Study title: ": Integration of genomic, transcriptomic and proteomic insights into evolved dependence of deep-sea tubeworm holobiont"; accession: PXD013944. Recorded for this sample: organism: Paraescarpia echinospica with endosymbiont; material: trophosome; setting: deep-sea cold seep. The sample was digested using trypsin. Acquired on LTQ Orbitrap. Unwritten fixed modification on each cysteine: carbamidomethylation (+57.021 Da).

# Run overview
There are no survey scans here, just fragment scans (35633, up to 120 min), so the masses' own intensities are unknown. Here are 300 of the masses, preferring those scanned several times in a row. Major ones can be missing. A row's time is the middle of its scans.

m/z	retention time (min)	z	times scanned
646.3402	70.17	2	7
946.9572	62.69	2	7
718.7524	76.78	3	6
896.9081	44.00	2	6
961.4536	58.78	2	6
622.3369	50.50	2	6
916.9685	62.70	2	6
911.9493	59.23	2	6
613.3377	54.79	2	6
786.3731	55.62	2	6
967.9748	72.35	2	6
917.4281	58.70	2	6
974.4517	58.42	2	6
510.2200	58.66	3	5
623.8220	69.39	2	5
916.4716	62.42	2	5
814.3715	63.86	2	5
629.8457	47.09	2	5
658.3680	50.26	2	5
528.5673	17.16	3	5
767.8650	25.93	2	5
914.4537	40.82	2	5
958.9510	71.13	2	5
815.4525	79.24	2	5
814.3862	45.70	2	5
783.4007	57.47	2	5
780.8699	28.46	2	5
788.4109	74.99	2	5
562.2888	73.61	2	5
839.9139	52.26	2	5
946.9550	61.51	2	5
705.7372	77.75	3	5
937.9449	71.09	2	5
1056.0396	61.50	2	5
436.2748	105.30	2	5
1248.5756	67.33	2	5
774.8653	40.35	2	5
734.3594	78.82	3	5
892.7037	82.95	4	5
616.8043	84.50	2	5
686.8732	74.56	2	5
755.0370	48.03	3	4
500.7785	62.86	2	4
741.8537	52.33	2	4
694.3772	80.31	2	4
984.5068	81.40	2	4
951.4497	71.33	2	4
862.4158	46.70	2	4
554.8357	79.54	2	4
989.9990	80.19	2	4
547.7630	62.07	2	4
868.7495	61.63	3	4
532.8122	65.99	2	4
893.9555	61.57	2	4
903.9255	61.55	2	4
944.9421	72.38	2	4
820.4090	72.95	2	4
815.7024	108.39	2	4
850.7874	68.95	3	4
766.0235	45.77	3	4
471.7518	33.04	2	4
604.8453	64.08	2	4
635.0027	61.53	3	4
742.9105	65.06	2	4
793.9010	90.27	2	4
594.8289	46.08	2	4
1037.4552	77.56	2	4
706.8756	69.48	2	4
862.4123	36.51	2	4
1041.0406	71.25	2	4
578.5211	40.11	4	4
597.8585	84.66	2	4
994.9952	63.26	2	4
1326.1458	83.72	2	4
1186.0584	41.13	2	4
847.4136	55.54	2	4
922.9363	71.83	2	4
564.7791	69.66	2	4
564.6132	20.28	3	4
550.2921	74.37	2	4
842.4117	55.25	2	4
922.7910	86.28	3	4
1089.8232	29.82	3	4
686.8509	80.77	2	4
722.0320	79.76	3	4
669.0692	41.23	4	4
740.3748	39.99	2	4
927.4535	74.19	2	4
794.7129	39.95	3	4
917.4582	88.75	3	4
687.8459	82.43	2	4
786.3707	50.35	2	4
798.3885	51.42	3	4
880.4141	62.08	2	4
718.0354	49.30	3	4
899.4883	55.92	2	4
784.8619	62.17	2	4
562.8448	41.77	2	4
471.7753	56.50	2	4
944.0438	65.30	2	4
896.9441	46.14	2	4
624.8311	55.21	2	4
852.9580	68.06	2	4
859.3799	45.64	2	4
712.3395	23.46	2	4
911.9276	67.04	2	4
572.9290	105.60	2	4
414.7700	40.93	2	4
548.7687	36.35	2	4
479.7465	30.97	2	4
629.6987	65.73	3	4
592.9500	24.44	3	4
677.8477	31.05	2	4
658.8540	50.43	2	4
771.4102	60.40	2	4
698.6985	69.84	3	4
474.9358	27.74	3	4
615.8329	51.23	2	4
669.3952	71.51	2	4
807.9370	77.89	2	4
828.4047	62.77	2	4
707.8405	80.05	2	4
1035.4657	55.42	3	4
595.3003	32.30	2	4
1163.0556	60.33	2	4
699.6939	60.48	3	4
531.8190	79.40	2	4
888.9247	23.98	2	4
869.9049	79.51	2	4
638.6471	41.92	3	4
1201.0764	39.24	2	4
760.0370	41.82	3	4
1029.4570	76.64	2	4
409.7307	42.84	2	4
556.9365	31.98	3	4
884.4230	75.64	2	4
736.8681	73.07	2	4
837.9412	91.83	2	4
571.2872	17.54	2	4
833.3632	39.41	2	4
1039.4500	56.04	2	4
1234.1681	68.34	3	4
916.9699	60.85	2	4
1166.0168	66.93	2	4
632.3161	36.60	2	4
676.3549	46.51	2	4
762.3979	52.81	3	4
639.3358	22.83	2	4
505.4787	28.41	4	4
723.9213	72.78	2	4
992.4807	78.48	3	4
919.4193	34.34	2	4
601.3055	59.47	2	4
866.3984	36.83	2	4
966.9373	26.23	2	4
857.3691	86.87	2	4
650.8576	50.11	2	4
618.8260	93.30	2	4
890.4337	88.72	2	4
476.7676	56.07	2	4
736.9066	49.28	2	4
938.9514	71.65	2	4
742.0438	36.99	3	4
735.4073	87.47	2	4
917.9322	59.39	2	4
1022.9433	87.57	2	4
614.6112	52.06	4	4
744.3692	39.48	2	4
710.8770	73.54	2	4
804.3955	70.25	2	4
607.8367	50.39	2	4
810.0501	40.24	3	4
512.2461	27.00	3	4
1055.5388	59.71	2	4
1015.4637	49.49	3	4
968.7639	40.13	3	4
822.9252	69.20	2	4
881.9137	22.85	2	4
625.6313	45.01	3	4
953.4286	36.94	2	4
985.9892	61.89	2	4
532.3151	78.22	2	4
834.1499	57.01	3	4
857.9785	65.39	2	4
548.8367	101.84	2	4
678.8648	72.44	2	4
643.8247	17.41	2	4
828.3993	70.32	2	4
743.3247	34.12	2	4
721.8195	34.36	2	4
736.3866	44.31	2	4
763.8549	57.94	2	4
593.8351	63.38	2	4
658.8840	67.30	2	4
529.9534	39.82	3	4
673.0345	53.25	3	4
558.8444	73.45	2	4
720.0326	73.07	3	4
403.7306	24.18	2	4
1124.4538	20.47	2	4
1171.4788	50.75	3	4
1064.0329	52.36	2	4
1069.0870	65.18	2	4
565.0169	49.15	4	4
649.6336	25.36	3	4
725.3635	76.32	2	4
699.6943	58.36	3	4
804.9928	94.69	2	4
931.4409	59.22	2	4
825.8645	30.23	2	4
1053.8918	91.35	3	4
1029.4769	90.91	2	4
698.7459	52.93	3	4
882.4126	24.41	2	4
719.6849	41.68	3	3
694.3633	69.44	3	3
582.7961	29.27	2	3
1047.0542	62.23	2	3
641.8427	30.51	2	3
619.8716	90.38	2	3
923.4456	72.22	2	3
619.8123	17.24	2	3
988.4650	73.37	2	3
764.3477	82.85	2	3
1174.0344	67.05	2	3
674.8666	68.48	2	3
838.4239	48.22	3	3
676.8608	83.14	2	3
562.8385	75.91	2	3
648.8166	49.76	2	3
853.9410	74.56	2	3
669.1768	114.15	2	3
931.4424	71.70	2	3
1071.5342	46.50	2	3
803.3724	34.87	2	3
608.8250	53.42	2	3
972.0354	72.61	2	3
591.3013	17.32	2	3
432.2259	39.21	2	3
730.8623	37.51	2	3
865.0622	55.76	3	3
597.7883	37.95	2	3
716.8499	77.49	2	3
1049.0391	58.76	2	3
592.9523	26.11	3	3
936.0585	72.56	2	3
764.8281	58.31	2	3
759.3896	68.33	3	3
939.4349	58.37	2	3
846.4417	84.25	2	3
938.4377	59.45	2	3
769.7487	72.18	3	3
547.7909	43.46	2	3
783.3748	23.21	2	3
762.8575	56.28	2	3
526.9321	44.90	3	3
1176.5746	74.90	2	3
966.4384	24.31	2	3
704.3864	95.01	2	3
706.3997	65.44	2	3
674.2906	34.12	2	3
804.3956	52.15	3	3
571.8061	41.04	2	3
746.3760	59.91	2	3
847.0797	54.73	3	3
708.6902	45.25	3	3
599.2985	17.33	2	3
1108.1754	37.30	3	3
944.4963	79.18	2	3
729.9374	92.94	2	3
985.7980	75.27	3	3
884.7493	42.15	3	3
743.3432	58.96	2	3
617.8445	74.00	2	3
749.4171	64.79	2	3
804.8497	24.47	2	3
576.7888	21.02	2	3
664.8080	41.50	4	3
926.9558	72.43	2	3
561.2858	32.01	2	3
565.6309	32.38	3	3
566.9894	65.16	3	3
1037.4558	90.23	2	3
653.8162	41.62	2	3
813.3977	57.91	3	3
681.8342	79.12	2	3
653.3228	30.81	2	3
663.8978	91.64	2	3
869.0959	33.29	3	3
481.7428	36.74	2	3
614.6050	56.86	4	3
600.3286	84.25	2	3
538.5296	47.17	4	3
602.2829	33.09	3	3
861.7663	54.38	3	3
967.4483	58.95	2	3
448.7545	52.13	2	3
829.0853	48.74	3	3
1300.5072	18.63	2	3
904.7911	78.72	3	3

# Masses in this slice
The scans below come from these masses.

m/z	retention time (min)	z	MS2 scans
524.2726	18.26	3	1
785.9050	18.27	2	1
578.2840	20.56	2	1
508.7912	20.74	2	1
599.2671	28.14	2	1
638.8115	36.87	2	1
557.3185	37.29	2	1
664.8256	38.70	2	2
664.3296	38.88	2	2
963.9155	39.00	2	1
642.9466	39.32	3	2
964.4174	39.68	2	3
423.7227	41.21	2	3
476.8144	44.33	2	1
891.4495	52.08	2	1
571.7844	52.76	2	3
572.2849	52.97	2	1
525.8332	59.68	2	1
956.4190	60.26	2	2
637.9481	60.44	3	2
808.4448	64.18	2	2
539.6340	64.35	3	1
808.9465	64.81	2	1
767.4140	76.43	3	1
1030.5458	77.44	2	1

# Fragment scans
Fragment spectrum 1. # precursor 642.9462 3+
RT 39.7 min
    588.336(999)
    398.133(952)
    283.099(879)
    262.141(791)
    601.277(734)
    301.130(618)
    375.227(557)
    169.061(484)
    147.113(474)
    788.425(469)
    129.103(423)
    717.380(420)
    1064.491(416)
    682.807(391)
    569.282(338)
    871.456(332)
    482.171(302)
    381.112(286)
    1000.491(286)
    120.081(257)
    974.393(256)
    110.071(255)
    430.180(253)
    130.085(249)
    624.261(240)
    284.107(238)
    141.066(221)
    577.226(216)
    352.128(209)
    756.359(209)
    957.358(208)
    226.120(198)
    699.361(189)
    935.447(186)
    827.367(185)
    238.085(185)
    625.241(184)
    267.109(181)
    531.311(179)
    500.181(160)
Peaks accounted for: y1 +K = 147.113; y2 +D = 262.141; y3 +L = 375.227; y5 +GV = 531.311; y6 +G = 588.336; y7 +E = 717.380; y8 +A = 788.425; y9 +M[Oxidation] = 935.447; y10 +E = 1064.491; y11²⁺ +H = 601.277; y12²⁺ +Y = 682.807; y13²⁺ +F = 756.359; y1-H2O = 129.103; y1-NH3 = 130.085; y7-H2O = 699.361; y9-CH4SO = 871.456; y10-CH4SO = 1000.491; y11-CH4SO²⁺ = 569.282; b2-H2O = 169.061; b3-H2O = 283.099; b4-H2O = 398.133; int. HE = 267.109; int. YH = 301.130; Imm-H = 110.071; Imm-F = 120.081
Suggested sequence: EGNDFYHEM[Oxidation]AEGGVLDK - confident

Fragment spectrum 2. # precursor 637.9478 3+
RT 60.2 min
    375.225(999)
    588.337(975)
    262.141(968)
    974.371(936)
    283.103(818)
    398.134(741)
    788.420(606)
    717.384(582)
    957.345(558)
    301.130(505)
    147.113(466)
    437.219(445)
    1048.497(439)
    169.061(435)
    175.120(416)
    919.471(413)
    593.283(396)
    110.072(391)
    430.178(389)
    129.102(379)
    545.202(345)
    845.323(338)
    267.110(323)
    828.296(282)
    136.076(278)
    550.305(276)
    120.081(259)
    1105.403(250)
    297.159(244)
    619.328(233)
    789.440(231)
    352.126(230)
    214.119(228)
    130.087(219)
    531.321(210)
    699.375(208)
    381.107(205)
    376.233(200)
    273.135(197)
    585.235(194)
Peaks accounted for: y1 +K = 147.113; y2 +D = 262.141; y3 +L = 375.225; y5 +GV = 531.321; y6 +G = 588.337; y7 +E = 717.384; y8 +A = 788.420; y9 +M = 919.471; y10 +E = 1048.497; y11²⁺ +H = 593.283; y1-H2O = 129.102; y1-NH3 = 130.087; y7-H2O = 699.375; b2-H2O = 169.061; b3-H2O = 283.103; b4-H2O = 398.134; b5-H2O = 545.202; b7-H2O = 845.323; b8-H2O = 974.371; b9-H2O = 1105.403; int. GGV = 214.119; int. HE = 267.110; int. YH-CO = 273.135; int. YH = 301.130; Imm-H = 110.072; Imm-F = 120.081; Imm-Y = 136.076
Suggested sequence: EGNDFYHEMAEGGVLDK selected as M+1 - confident

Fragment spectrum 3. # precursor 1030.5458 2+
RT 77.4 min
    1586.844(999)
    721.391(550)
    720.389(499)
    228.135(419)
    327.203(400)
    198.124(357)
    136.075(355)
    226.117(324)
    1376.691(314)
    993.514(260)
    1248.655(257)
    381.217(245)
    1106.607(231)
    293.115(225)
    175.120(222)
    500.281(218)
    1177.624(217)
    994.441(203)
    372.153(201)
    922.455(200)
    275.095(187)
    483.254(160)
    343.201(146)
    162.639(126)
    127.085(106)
Peaks accounted for: y1 +R = 175.120; y4 +PID = 500.281; y8 = 922.455; y9 +A = 993.514; y11 +AL = 1177.624; y12 +A = 1248.655; y14 +GA = 1376.691; y16 +PL = 1586.844; b2 +LN = 228.135; b3 +V = 327.203; y4-NH3 = 483.254; Imm-Y = 136.075
Suggested sequence: LNVM[Oxidation]PLGAAALAGTTYPIDR - confident

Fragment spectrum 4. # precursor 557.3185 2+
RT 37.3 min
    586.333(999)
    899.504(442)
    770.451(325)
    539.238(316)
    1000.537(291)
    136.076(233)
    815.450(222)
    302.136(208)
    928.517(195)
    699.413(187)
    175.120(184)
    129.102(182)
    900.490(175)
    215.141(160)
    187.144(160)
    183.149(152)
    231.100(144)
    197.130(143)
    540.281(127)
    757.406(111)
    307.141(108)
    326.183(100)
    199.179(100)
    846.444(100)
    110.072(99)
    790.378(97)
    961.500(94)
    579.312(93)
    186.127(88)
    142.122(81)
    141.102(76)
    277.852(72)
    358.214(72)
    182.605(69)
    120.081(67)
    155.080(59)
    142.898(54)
Peaks accounted for: y1 +R = 175.120; y5 = 586.333; y6 +L = 699.413; y7 +A = 770.451; y8 +E = 899.504; y9 +T = 1000.537; b2 +IT = 215.141; y3-NH3 = 358.214; b2-H2O = 197.130; a2 = 187.144; int. TE = 231.100; int. TEA = 302.136
Suggested sequence: ITEALPNSLR - confident

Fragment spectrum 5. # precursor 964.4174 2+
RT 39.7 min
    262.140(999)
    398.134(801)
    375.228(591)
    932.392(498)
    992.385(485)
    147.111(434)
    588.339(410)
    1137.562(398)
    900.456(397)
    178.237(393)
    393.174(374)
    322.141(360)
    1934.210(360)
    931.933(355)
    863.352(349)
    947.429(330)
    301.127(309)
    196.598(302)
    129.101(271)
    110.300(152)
Peaks accounted for: y1 +K = 147.111; y2 +D = 262.140; y3 +L = 375.228; y6 +GGV = 588.339; b7 = 863.352; b8 +E = 992.385; y11-CH4SO = 1137.562; b4-H2O = 398.134
Suggested sequence: EGNDFYHEM[Oxidation]AEGGVLDK selected as M+1 - probable

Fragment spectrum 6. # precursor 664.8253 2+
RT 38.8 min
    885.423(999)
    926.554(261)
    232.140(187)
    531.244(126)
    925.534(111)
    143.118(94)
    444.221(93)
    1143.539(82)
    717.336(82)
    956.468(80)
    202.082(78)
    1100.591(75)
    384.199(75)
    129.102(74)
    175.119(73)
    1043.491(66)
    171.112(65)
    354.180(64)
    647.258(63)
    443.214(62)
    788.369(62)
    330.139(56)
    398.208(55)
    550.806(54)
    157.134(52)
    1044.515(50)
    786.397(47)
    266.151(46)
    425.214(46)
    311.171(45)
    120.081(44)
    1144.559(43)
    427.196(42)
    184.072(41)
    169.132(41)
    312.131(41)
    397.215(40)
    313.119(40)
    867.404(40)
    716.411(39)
Peaks accounted for: y1 +R = 175.119; y2 +G = 232.140; y4 +PD = 444.221; y6 +WS = 717.336; y7 +A = 788.369; y8 +P = 885.423; y8²⁺ = 443.214; y9 +A = 956.468; y10 +S = 1043.491; b2 +GI = 171.112; y3-NH3 = 330.139; y4-NH3 = 427.196; b4-H2O = 354.180; b5-H2O = 425.214; b9-NH3 = 867.404; a2 = 143.118; int. NS-H2O = 184.072; int. NS = 202.082
Suggested sequence: GINSAPAWSPDGR selected as M+1 - confident

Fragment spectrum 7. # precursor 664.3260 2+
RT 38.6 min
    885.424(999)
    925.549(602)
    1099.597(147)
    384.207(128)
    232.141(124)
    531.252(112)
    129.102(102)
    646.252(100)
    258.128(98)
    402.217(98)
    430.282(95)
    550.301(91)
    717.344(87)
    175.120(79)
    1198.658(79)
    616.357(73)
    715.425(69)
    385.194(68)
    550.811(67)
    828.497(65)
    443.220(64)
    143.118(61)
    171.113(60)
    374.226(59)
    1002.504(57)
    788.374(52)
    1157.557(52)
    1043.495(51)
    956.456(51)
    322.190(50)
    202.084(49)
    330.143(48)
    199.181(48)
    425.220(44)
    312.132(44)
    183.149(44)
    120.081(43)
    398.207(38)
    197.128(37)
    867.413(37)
Peaks accounted for: y1 +R = 175.120; y2 +G = 232.141; y5 +SPD = 531.252; y6 +W = 717.344; y7 +A = 788.374; y8 +P = 885.424; y9 +A = 956.456; y10 +S = 1043.495; b2 +GI = 171.113; b5 +NSA = 443.220; y3-NH3 = 330.143; b5-H2O = 425.220; b9-NH3 = 867.413; a2 = 143.118; int. NS = 202.084
Suggested sequence: GINSAPAWSPDGR - confident

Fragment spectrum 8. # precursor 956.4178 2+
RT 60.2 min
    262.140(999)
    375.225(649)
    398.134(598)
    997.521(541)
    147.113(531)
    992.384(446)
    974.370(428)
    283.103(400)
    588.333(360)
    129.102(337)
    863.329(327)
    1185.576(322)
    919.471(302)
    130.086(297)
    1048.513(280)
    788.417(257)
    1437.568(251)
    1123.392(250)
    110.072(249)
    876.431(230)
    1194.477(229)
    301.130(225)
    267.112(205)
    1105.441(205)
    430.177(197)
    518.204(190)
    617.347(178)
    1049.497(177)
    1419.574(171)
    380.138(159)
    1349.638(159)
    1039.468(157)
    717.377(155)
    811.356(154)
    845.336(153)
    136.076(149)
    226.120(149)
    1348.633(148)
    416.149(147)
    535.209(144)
Peaks accounted for: y1 +K = 147.113; y2 +D = 262.140; y3 +L = 375.225; y6 +GGV = 588.333; y7 +E = 717.377; y8 +A = 788.417; y9 +M = 919.471; y10 +E = 1048.513; y11 +H = 1185.576; y12 +Y = 1348.633; b4 = 416.149; b7 +FYH = 863.329; b8 +E = 992.384; y1-H2O = 129.102; y1-NH3 = 130.086; b3-H2O = 283.103; b4-H2O = 398.134; b7-H2O = 845.336; b8-H2O = 974.370; int. HE = 267.112; int. YH = 301.130; Imm-H = 110.072; Imm-Y = 136.076; y12 13C = 1349.638
Suggested sequence: EGNDFYHEMAEGGVLDK selected as M+1 - confident

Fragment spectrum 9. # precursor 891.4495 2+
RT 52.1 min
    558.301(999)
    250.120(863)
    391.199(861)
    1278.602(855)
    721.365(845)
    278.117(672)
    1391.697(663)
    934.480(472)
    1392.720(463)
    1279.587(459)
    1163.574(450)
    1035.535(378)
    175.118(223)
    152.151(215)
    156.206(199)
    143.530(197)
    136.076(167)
Peaks accounted for: y1 +R = 175.118; y5 = 558.301; y6 +Y = 721.365; y8 +NV = 934.480; y9 +T = 1035.535; y10 +Q = 1163.574; y11 +D = 1278.602; y12 +I = 1391.697; b2 +NY = 278.117; b3 +I = 391.199; a2 = 250.120; Imm-Y = 136.076
Suggested sequence: NYIIDQTNVYPSAQR - confident

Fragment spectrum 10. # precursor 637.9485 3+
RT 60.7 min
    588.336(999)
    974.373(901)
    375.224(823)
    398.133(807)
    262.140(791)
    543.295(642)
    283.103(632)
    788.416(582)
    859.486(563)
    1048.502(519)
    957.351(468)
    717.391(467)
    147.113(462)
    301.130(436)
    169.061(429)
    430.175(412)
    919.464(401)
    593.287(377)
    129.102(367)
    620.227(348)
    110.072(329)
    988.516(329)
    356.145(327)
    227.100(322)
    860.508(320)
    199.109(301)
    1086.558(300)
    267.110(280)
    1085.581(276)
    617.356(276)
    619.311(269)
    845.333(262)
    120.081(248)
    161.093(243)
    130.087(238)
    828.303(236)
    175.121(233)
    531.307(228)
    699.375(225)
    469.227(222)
Peaks accounted for: y1 +K = 147.113; y2 +D = 262.140; y3 +L = 375.224; y5 +GV = 531.307; y6 +G = 588.336; y8 +AE = 788.416; y9 +M = 919.464; y10 +E = 1048.502; y11²⁺ +H = 593.287; y1-H2O = 129.102; y1-NH3 = 130.087; y7-H2O = 699.375; b2-H2O = 169.061; b3-H2O = 283.103; b4-H2O = 398.133; b7-H2O = 845.333; b8-H2O = 974.373; int. HE = 267.110; int. YH = 301.130; int. YHE = 430.175; Imm-H = 110.072; Imm-F = 120.081
Suggested sequence: EGNDFYHEMAEGGVLDK selected as M+1 - confident

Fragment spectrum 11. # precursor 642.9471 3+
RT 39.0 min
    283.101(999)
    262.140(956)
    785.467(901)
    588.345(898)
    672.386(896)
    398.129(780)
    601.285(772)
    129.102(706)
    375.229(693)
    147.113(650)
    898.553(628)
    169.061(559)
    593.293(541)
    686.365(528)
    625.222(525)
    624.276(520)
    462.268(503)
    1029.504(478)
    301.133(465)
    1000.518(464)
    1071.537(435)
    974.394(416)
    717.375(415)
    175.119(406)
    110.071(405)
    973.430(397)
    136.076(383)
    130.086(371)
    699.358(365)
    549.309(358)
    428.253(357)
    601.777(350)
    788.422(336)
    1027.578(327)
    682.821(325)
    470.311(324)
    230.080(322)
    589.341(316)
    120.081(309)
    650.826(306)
The same precursor as scan 1. The peaks in common include scan 1's y1, y2, y3, y6, y7, y8, y11²⁺ and y12²⁺.
Peaks accounted for: y1 +K = 147.113; y2 +D = 262.140; y3 +L = 375.229; y6 +GGV = 588.345; y7 +E = 717.375; y8 +A = 788.422; y11²⁺ +HEM[Oxidation] = 601.285; y12²⁺ +Y = 682.821; y1-H2O = 129.102; y1-NH3 = 130.086; y7-H2O = 699.358; b2-H2O = 169.061; b3-H2O = 283.101; b4-H2O = 398.129; int. ND = 230.080; int. YH = 301.133; Imm-H = 110.071; Imm-F = 120.081; Imm-Y = 136.076
Suggested sequence: EGNDFYHEM[Oxidation]AEGGVLDK - confident

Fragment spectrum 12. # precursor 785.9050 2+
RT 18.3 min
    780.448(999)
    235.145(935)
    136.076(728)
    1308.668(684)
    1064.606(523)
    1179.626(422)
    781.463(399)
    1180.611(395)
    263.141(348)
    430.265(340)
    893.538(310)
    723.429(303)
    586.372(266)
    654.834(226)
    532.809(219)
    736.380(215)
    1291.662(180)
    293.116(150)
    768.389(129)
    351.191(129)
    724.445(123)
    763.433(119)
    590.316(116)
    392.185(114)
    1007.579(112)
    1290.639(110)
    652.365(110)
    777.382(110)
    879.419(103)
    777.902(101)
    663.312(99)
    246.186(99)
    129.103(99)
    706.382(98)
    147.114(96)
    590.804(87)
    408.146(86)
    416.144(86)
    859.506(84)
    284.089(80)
Peaks accounted for: y1 +K = 147.114; y2 +V = 246.186; y4 +PS = 430.265; y5 +R = 586.372; y6 +H = 723.429; y7 +G = 780.448; y8 +I = 893.538; y9 +N = 1007.579; y10 +G = 1064.606; y10²⁺ = 532.809; y11 +D = 1179.626; y11²⁺ = 590.316; y12 +E = 1308.668; y12²⁺ = 654.834; y13²⁺ +Y = 736.380; b2 +VY = 263.141; b3 +E = 392.185; b12²⁺ = 663.312; y1-H2O = 129.103; y7-NH3 = 763.433; y12-H2O = 1290.639; y12-NH3 = 1291.662; a2 = 235.145; precursor-NH3²⁺ = 777.382; int. YE = 293.116; int. GHR = 351.191; int. EDGN = 416.144; Imm-Y = 136.076
Suggested sequence: VYEDGNIGHRPSVK - confident

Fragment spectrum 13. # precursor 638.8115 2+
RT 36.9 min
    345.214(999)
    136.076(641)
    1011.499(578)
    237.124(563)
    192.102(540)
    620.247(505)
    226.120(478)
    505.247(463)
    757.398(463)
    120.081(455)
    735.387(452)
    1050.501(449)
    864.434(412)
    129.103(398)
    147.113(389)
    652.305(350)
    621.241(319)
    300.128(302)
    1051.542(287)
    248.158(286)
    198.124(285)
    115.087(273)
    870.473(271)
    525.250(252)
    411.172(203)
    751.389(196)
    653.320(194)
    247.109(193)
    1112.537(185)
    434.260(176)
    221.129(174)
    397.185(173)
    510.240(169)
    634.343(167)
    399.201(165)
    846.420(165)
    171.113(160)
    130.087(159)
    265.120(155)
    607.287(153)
Peaks accounted for: y1 +K = 147.113; y4 +STV = 434.260; y6 +AE = 634.343; y7 +T = 735.387; y8 +E = 864.434; y9 +F = 1011.499; y10 +T = 1112.537; b2 +YT = 265.120; y1-H2O = 129.103; y1-NH3 = 130.087; y8-H2O = 846.420; b2-H2O = 247.109; a2 = 237.124; Imm-F = 120.081; Imm-Y = 136.076
Suggested sequence: YTFETAESTVK selected as M+1 - confident

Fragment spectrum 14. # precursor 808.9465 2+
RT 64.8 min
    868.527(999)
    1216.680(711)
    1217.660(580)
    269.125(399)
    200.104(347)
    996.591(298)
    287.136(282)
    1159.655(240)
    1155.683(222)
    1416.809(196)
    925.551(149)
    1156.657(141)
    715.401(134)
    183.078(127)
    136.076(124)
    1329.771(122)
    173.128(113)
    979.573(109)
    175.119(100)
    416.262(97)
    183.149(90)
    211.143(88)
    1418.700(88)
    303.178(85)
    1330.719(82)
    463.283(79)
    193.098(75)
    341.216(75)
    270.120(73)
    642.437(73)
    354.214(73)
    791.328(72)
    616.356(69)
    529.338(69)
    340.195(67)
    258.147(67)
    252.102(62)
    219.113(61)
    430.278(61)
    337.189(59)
Peaks accounted for: y1 +R = 175.119; y3 +AG = 303.178; y4 +L = 416.262; y5 +I = 529.338; y6 +I = 642.437; y8 +PE = 868.527; y9 +Q = 996.591; y10 +Y = 1159.655; y11 +G = 1216.680; y12 +I = 1329.771; y13 +S = 1416.809; b2 +AQ = 200.104; b3 +S = 287.136; y9-NH3 = 979.573; b2-NH3 = 183.078; b3-H2O = 269.125; int. SIG = 258.147; Imm-Y = 136.076
Suggested sequence: AQSIGYQPEIILAGR selected as M+1 - confident

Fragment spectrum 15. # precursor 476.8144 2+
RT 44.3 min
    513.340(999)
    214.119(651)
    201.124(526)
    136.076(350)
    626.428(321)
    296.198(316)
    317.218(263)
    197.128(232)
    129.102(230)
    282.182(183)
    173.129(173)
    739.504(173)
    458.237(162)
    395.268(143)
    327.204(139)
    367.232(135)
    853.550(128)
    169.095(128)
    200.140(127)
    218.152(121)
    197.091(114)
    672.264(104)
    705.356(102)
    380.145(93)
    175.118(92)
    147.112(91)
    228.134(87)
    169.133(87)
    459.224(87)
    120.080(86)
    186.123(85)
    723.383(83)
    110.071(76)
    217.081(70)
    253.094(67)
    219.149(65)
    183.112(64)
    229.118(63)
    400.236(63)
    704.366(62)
Peaks accounted for: y1 +K = 147.112; y2 +A = 218.152; y3 +V = 317.218; y5 +PV = 513.340; y6 +I = 626.428; y7 +I = 739.504; y8 +N = 853.550; b2 +VN = 214.119; b3 +I = 327.204; y1-H2O = 129.102; y2-H2O = 200.140; y2-NH3 = 201.124; b2-NH3 = 197.091; a2 = 186.123; int. PV-CO = 169.133; int. PV = 197.128; int. NI = 228.134; int. PVV = 296.198; int. PVVA = 367.232
Suggested sequence: VNIIPVVAK - confident

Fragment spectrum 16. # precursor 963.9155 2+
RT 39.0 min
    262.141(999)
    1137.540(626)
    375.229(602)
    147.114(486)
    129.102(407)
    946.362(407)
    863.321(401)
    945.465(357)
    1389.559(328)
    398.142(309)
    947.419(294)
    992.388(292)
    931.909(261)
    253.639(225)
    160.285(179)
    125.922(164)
Same neutral mass as scan 1, in a different charge state. Shared peaks include that scan's y1, y2 and y3.
Peaks accounted for: y1 +K = 147.114; y2 +D = 262.141; y3 +L = 375.229; b7 = 863.321; b8 +E = 992.388; y1-H2O = 129.102
Suggested sequence: EGNDFYHEM[Oxidation]AEGGVLDK - probable

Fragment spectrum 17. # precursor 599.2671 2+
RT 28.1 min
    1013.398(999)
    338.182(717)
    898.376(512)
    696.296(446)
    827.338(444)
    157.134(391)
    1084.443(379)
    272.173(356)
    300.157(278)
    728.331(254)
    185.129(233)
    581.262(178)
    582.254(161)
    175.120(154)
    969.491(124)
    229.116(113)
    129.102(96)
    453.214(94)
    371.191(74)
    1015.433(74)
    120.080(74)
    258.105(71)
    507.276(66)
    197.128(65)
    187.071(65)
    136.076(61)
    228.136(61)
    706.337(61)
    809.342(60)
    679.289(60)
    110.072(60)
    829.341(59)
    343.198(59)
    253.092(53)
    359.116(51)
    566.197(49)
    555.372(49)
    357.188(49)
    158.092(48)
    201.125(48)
Peaks accounted for: y1 +R = 175.120; y2 +Y = 338.182; y3 +D = 453.214; y4 +E = 582.254; y5 +N = 696.296; y6 +M = 827.338; y7 +A = 898.376; y8 +D = 1013.398; y9 +A = 1084.443; b2 +LA = 185.129; b3 +D = 300.157; b4 +A = 371.191; y1-NH3 = 158.092; a2 = 157.134; a4 = 343.198; int. AD = 187.071; Imm-Y = 136.076
Suggested sequence: LADAMNEDYR - confident

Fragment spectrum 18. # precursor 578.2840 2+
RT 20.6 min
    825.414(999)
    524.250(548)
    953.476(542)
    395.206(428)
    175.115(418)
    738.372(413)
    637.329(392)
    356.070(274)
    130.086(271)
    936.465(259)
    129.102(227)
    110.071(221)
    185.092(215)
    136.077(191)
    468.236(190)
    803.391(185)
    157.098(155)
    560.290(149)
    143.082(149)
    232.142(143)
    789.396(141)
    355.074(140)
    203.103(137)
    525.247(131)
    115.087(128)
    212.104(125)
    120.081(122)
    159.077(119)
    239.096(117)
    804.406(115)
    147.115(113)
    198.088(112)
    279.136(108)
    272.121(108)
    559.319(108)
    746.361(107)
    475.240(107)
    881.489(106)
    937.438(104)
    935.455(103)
Peaks accounted for: y2 +GR = 232.142; y3 +Y = 395.206; y4 +E = 524.250; y5 +I = 637.329; y6 +T = 738.372; y7 +S = 825.414; y8 +Q = 953.476; b2 +TT = 203.103; y8-H2O = 935.455; y8-H2O²⁺ = 468.236; b2-H2O = 185.092; Imm-Y = 136.077
Suggested sequence: TTQSTIEYGR - probable

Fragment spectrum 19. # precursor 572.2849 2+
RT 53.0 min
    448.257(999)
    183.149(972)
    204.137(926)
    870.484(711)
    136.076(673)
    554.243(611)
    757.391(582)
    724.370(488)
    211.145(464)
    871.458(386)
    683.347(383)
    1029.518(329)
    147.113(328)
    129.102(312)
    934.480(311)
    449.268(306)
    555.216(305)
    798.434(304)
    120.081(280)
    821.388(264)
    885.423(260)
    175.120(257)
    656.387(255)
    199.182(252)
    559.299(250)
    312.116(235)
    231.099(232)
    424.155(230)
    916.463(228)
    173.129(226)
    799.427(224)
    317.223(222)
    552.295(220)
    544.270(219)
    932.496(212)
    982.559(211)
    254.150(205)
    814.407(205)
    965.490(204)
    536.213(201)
Peaks accounted for: y1 +K = 147.113; y2 +G = 204.137; y4 +PF = 448.257; y6 +FE = 724.370; y1-H2O = 129.102; b3-H2O = 254.150; a2 = 173.129; int. M[Oxidation]FE = 424.155; Imm-F = 120.081
Suggested sequence: LSAM[Oxidation]FEPFGK selected as M+1 - likely

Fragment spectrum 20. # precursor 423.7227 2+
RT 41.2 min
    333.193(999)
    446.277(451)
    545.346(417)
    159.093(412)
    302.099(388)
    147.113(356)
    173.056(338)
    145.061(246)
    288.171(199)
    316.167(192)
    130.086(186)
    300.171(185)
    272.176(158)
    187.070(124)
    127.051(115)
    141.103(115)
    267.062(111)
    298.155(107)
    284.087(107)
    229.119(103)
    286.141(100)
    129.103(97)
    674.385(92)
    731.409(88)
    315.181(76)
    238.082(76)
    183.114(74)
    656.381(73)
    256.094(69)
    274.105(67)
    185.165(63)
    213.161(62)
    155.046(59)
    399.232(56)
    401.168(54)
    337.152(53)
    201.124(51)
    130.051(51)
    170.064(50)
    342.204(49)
Peaks accounted for: y1 +K = 147.113; y2 +W = 333.193; y3 +L = 446.277; y4 +V = 545.346; y5 +E = 674.385; y6 +G = 731.409; b2 +DG = 173.056; b3 +E = 302.099; b4 +V = 401.168; y1-H2O = 129.103; y1-NH3 = 130.086; y2-H2O = 315.181; y2-NH3 = 316.167; y5-H2O = 656.381; b2-H2O = 155.046; b3-H2O = 284.087; a2 = 145.061; a3 = 274.105; int. VL-CO = 185.165; int. GE = 187.070; int. EV-CO = 201.124; int. VL = 213.161; int. EV = 229.119; int. LW-CO = 272.176; int. GEV = 286.141; int. LW = 300.171; int. EVL = 342.204; Imm-W = 159.093
Suggested sequence: DGEVLWK - confident

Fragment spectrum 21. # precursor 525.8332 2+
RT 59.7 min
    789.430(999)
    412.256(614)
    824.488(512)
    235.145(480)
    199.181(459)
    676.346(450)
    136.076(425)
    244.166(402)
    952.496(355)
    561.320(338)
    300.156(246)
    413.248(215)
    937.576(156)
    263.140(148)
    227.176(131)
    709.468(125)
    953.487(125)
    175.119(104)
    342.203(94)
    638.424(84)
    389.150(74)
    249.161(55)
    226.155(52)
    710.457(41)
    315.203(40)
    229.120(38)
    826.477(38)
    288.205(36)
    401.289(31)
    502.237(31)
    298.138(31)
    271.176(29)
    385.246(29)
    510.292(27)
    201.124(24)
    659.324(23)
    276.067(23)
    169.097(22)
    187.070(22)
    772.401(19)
Peaks accounted for: y2 +PK = 244.166; y3 +A = 315.203; y4 +P = 412.256; y6 +LL = 638.424; y7 +A = 709.468; y8 +D = 824.488; y9 +L = 937.576; b2 +IL = 227.176; b3 +D = 342.203; y2-H2O = 226.155; a2 = 199.181; int. LDA = 300.156
Suggested sequence: ILDALLPAPK - confident

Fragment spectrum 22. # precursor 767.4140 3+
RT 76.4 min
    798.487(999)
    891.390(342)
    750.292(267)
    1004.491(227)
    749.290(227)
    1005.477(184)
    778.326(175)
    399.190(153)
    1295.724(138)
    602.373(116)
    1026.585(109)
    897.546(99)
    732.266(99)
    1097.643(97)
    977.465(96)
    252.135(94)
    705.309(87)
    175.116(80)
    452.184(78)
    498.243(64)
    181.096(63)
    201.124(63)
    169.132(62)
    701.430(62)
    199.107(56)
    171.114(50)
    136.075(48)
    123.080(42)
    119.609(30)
Peaks accounted for: y1 +R = 175.116; y5 = 602.373; y6 +V = 701.430; y7 +P = 798.487; y8 +V = 897.546; y9 +E = 1026.585; y10 +A = 1097.643; y12 +PT = 1295.724; b4 = 452.184; b6 +YY = 778.326; b7 +L = 891.390; b8 +I = 1004.491; int. PT-CO = 171.114; int. PT-H2O = 181.096; int. PT = 199.107; int. VT = 201.124; Imm-Y = 136.075
Suggested sequence: GEHQYYLIPTAEVPVTNLVR selected as M+1 - confident

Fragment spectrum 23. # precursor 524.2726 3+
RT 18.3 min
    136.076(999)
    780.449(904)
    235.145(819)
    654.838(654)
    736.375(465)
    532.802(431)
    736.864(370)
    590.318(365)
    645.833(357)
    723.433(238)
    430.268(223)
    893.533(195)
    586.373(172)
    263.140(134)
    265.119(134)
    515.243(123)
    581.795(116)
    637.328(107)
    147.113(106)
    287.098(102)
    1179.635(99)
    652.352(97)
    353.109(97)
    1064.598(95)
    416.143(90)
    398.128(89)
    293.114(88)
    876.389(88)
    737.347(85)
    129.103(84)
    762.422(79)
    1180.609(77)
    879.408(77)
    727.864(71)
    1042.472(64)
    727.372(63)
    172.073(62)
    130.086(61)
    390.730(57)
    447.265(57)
Same neutral mass as scan 12, at another charge and at about the same time. Shared peaks include scan 12's y7, y8, y10, y10²⁺, y11, y11²⁺, y12²⁺ and y13²⁺.
Peaks accounted for: y1 +K = 147.113; y4 +PSV = 430.268; y5 +R = 586.373; y6 +H = 723.433; y7 +G = 780.449; y7²⁺ = 390.730; y8 +I = 893.533; y8²⁺ = 447.265; y10 +GN = 1064.598; y10²⁺ = 532.802; y11 +D = 1179.635; y11²⁺ = 590.318; y12²⁺ +E = 654.838; y13²⁺ +Y = 736.375; b2 +VY = 263.140; y1-H2O = 129.103; y1-NH3 = 130.086; y12-H2O²⁺ = 645.833; y13-H2O²⁺ = 727.372; y13-NH3²⁺ = 727.864; a2 = 235.145; int. GN = 172.073; int. YE-CO = 265.119; int. DGN = 287.098; int. YE = 293.114; int. EDGN = 416.143; Imm-Y = 136.076
Suggested sequence: VYEDGNIGHRPSVK - confident

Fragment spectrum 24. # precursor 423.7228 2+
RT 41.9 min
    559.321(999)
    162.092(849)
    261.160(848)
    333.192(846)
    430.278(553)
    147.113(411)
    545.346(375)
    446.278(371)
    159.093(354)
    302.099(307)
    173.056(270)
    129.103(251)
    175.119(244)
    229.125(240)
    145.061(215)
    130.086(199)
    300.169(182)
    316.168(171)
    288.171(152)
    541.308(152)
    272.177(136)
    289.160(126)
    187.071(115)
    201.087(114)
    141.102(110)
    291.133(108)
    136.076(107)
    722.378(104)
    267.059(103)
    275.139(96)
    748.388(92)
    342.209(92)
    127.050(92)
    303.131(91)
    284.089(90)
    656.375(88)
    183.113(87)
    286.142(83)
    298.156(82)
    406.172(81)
The same precursor as scan 20. Shared peaks include scan 20's b2, b3, y1, y2, y3 and y4.
Peaks accounted for: y1 +K = 147.113; y2 +W = 333.192; y3 +L = 446.278; y4 +V = 545.346; b2 +DG = 173.056; b3 +E = 302.099; y1-H2O = 129.103; y1-NH3 = 130.086; y2-NH3 = 316.168; y5-H2O = 656.375; b3-H2O = 284.089; a2 = 145.061; int. GEV = 286.142; Imm-W = 159.093
Suggested sequence: DGEVLWK - confident

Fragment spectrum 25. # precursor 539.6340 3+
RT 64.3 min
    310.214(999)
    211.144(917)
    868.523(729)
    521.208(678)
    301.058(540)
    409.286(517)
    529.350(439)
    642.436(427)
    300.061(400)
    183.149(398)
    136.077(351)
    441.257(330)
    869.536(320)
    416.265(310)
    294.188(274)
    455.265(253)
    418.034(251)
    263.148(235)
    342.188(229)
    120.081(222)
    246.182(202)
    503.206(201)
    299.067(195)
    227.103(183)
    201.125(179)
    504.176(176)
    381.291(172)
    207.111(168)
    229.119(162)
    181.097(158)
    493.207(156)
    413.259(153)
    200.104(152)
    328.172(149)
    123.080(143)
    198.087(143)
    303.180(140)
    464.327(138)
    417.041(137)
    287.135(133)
Peaks accounted for: y3 +AGR = 303.180; y4 +L = 416.265; y5 +I = 529.350; y6 +I = 642.436; y8 +PE = 868.523; b2 +AQ = 200.104; b3 +S = 287.135; Imm-Y = 136.077
Suggested sequence: AQSIGYQPEIILAGR selected as M+1 - confident

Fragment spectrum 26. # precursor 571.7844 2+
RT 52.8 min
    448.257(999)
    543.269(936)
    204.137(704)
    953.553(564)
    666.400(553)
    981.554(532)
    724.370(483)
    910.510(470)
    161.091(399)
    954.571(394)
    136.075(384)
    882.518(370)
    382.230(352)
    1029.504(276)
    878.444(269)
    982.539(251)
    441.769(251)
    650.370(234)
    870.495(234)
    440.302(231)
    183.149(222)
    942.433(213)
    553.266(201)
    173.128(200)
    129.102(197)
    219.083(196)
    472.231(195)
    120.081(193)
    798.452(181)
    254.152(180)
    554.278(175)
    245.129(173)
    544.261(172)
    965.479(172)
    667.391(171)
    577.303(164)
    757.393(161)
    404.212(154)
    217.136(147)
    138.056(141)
Peaks accounted for: y2 +GK = 204.137; y4 +PF = 448.257; y5 +E = 577.303; y6 +F = 724.370; y8 +AM[Oxidation] = 942.433; y1-H2O = 129.102; y8-CH4SO = 878.444; y9-CH4SO = 965.479; b3-H2O = 254.152; a2 = 173.128; Imm-F = 120.081
Suggested sequence: LSAM[Oxidation]FEPFGK - probable

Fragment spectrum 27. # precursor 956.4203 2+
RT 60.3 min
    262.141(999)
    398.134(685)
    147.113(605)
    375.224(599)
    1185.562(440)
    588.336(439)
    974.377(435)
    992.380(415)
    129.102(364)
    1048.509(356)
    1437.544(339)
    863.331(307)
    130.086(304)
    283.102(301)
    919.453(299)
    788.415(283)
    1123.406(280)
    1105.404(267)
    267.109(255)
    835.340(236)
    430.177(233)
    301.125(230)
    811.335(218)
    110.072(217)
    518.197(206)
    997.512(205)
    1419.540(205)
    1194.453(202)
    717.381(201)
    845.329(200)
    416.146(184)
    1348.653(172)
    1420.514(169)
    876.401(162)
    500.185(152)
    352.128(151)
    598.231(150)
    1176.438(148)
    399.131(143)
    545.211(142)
Peaks accounted for: y1 +K = 147.113; y2 +D = 262.141; y3 +L = 375.224; y6 +GGV = 588.336; y7 +E = 717.381; y8 +A = 788.415; y9 +M = 919.453; y10 +E = 1048.509; y11 +H = 1185.562; b4 = 416.146; b7 +FYH = 863.331; b8 +E = 992.380; b9 +M = 1123.406; b10 +A = 1194.453; b13 +EGG = 1437.544; y1-H2O = 129.102; y1-NH3 = 130.086; b3-H2O = 283.102; b4-H2O = 398.134; b7-H2O = 845.329; b8-H2O = 974.377; b9-H2O = 1105.404; b10-H2O = 1176.438; b13-H2O = 1419.540; b13-NH3 = 1420.514; a7 = 835.340; int. HE = 267.109; Imm-H = 110.072
Suggested sequence: EGNDFYHEMAEGGVLDK selected as M+1 - confident

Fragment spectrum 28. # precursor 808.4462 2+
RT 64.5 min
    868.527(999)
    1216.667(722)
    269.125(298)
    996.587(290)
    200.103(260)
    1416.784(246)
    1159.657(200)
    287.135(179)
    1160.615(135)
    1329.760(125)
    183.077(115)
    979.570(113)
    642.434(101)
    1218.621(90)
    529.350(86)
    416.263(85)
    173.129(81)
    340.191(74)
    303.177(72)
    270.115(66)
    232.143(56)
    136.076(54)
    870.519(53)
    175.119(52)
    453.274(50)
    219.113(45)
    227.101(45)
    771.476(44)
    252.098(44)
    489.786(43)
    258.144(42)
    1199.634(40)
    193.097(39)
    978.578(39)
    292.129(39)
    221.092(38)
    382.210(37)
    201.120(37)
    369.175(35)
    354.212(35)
Peaks accounted for: y1 +R = 175.119; y2 +G = 232.143; y3 +A = 303.177; y4 +L = 416.263; y5 +I = 529.350; y6 +I = 642.434; y7 +E = 771.476; y8 +P = 868.527; y9 +Q = 996.587; y10 +Y = 1159.657; y11 +G = 1216.667; y12 +I = 1329.760; y13 +S = 1416.784; b2 +AQ = 200.103; b3 +S = 287.135; y9-H2O = 978.578; y9-NH3 = 979.570; y9-H2O²⁺ = 489.786; y11-NH3 = 1199.634; b2-NH3 = 183.077; b3-H2O = 269.125; b4-H2O = 382.210; int. GY-CO = 193.097; int. GY = 221.092; int. PE = 227.101; int. SIG = 258.144; int. YQ = 292.129; int. PEII = 453.274; Imm-Y = 136.076
Suggested sequence: AQSIGYQPEIILAGR - confident

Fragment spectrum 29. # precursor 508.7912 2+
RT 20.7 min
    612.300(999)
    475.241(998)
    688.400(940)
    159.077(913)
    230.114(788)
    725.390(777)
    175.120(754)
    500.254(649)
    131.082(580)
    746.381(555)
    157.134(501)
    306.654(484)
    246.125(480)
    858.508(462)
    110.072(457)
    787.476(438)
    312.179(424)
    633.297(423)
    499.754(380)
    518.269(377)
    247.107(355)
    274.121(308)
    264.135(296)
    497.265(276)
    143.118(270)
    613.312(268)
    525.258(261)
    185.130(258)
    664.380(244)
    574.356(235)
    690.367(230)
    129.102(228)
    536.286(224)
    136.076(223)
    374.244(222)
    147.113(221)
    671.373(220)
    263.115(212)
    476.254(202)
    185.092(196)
Peaks accounted for: y1 +K = 147.113; y3 +QV = 374.244; y5 +SI = 574.356; y6 +N = 688.400; y7 +V = 787.476; y8 +A = 858.508; b2 +SA = 159.077; b3 +A = 230.114; y1-H2O = 129.102; y6-NH3 = 671.373; a2 = 131.082
Suggested sequence: SAAVNSIQVK - confident

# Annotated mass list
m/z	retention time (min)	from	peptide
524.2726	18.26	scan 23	VYEDGNIGHRPSVK
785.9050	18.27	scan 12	VYEDGNIGHRPSVK
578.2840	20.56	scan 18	TTQSTIEYGR
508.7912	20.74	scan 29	SAAVNSIQVK
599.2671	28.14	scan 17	LADAMNEDYR
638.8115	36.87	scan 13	YTFETAESTVK selected as M+1
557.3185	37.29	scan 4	ITEALPNSLR
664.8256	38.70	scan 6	GINSAPAWSPDGR selected as M+1
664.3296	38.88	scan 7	GINSAPAWSPDGR
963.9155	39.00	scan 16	EGNDFYHEM[Oxidation]AEGGVLDK
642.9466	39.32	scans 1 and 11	EGNDFYHEM[Oxidation]AEGGVLDK
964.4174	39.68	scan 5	EGNDFYHEM[Oxidation]AEGGVLDK selected as M+1
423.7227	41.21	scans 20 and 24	DGEVLWK
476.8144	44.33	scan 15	VNIIPVVAK
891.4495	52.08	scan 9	NYIIDQTNVYPSAQR
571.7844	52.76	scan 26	LSAM[Oxidation]FEPFGK
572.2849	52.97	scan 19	LSAM[Oxidation]FEPFGK selected as M+1 (uncertain)
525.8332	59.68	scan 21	ILDALLPAPK
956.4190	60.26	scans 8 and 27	EGNDFYHEMAEGGVLDK selected as M+1
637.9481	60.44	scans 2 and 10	EGNDFYHEMAEGGVLDK selected as M+1
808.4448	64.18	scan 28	AQSIGYQPEIILAGR
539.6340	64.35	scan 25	AQSIGYQPEIILAGR selected as M+1
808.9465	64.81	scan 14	AQSIGYQPEIILAGR selected as M+1
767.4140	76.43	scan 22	GEHQYYLIPTAEVPVTNLVR selected as M+1
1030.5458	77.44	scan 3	LNVM[Oxidation]PLGAAALAGTTYPIDR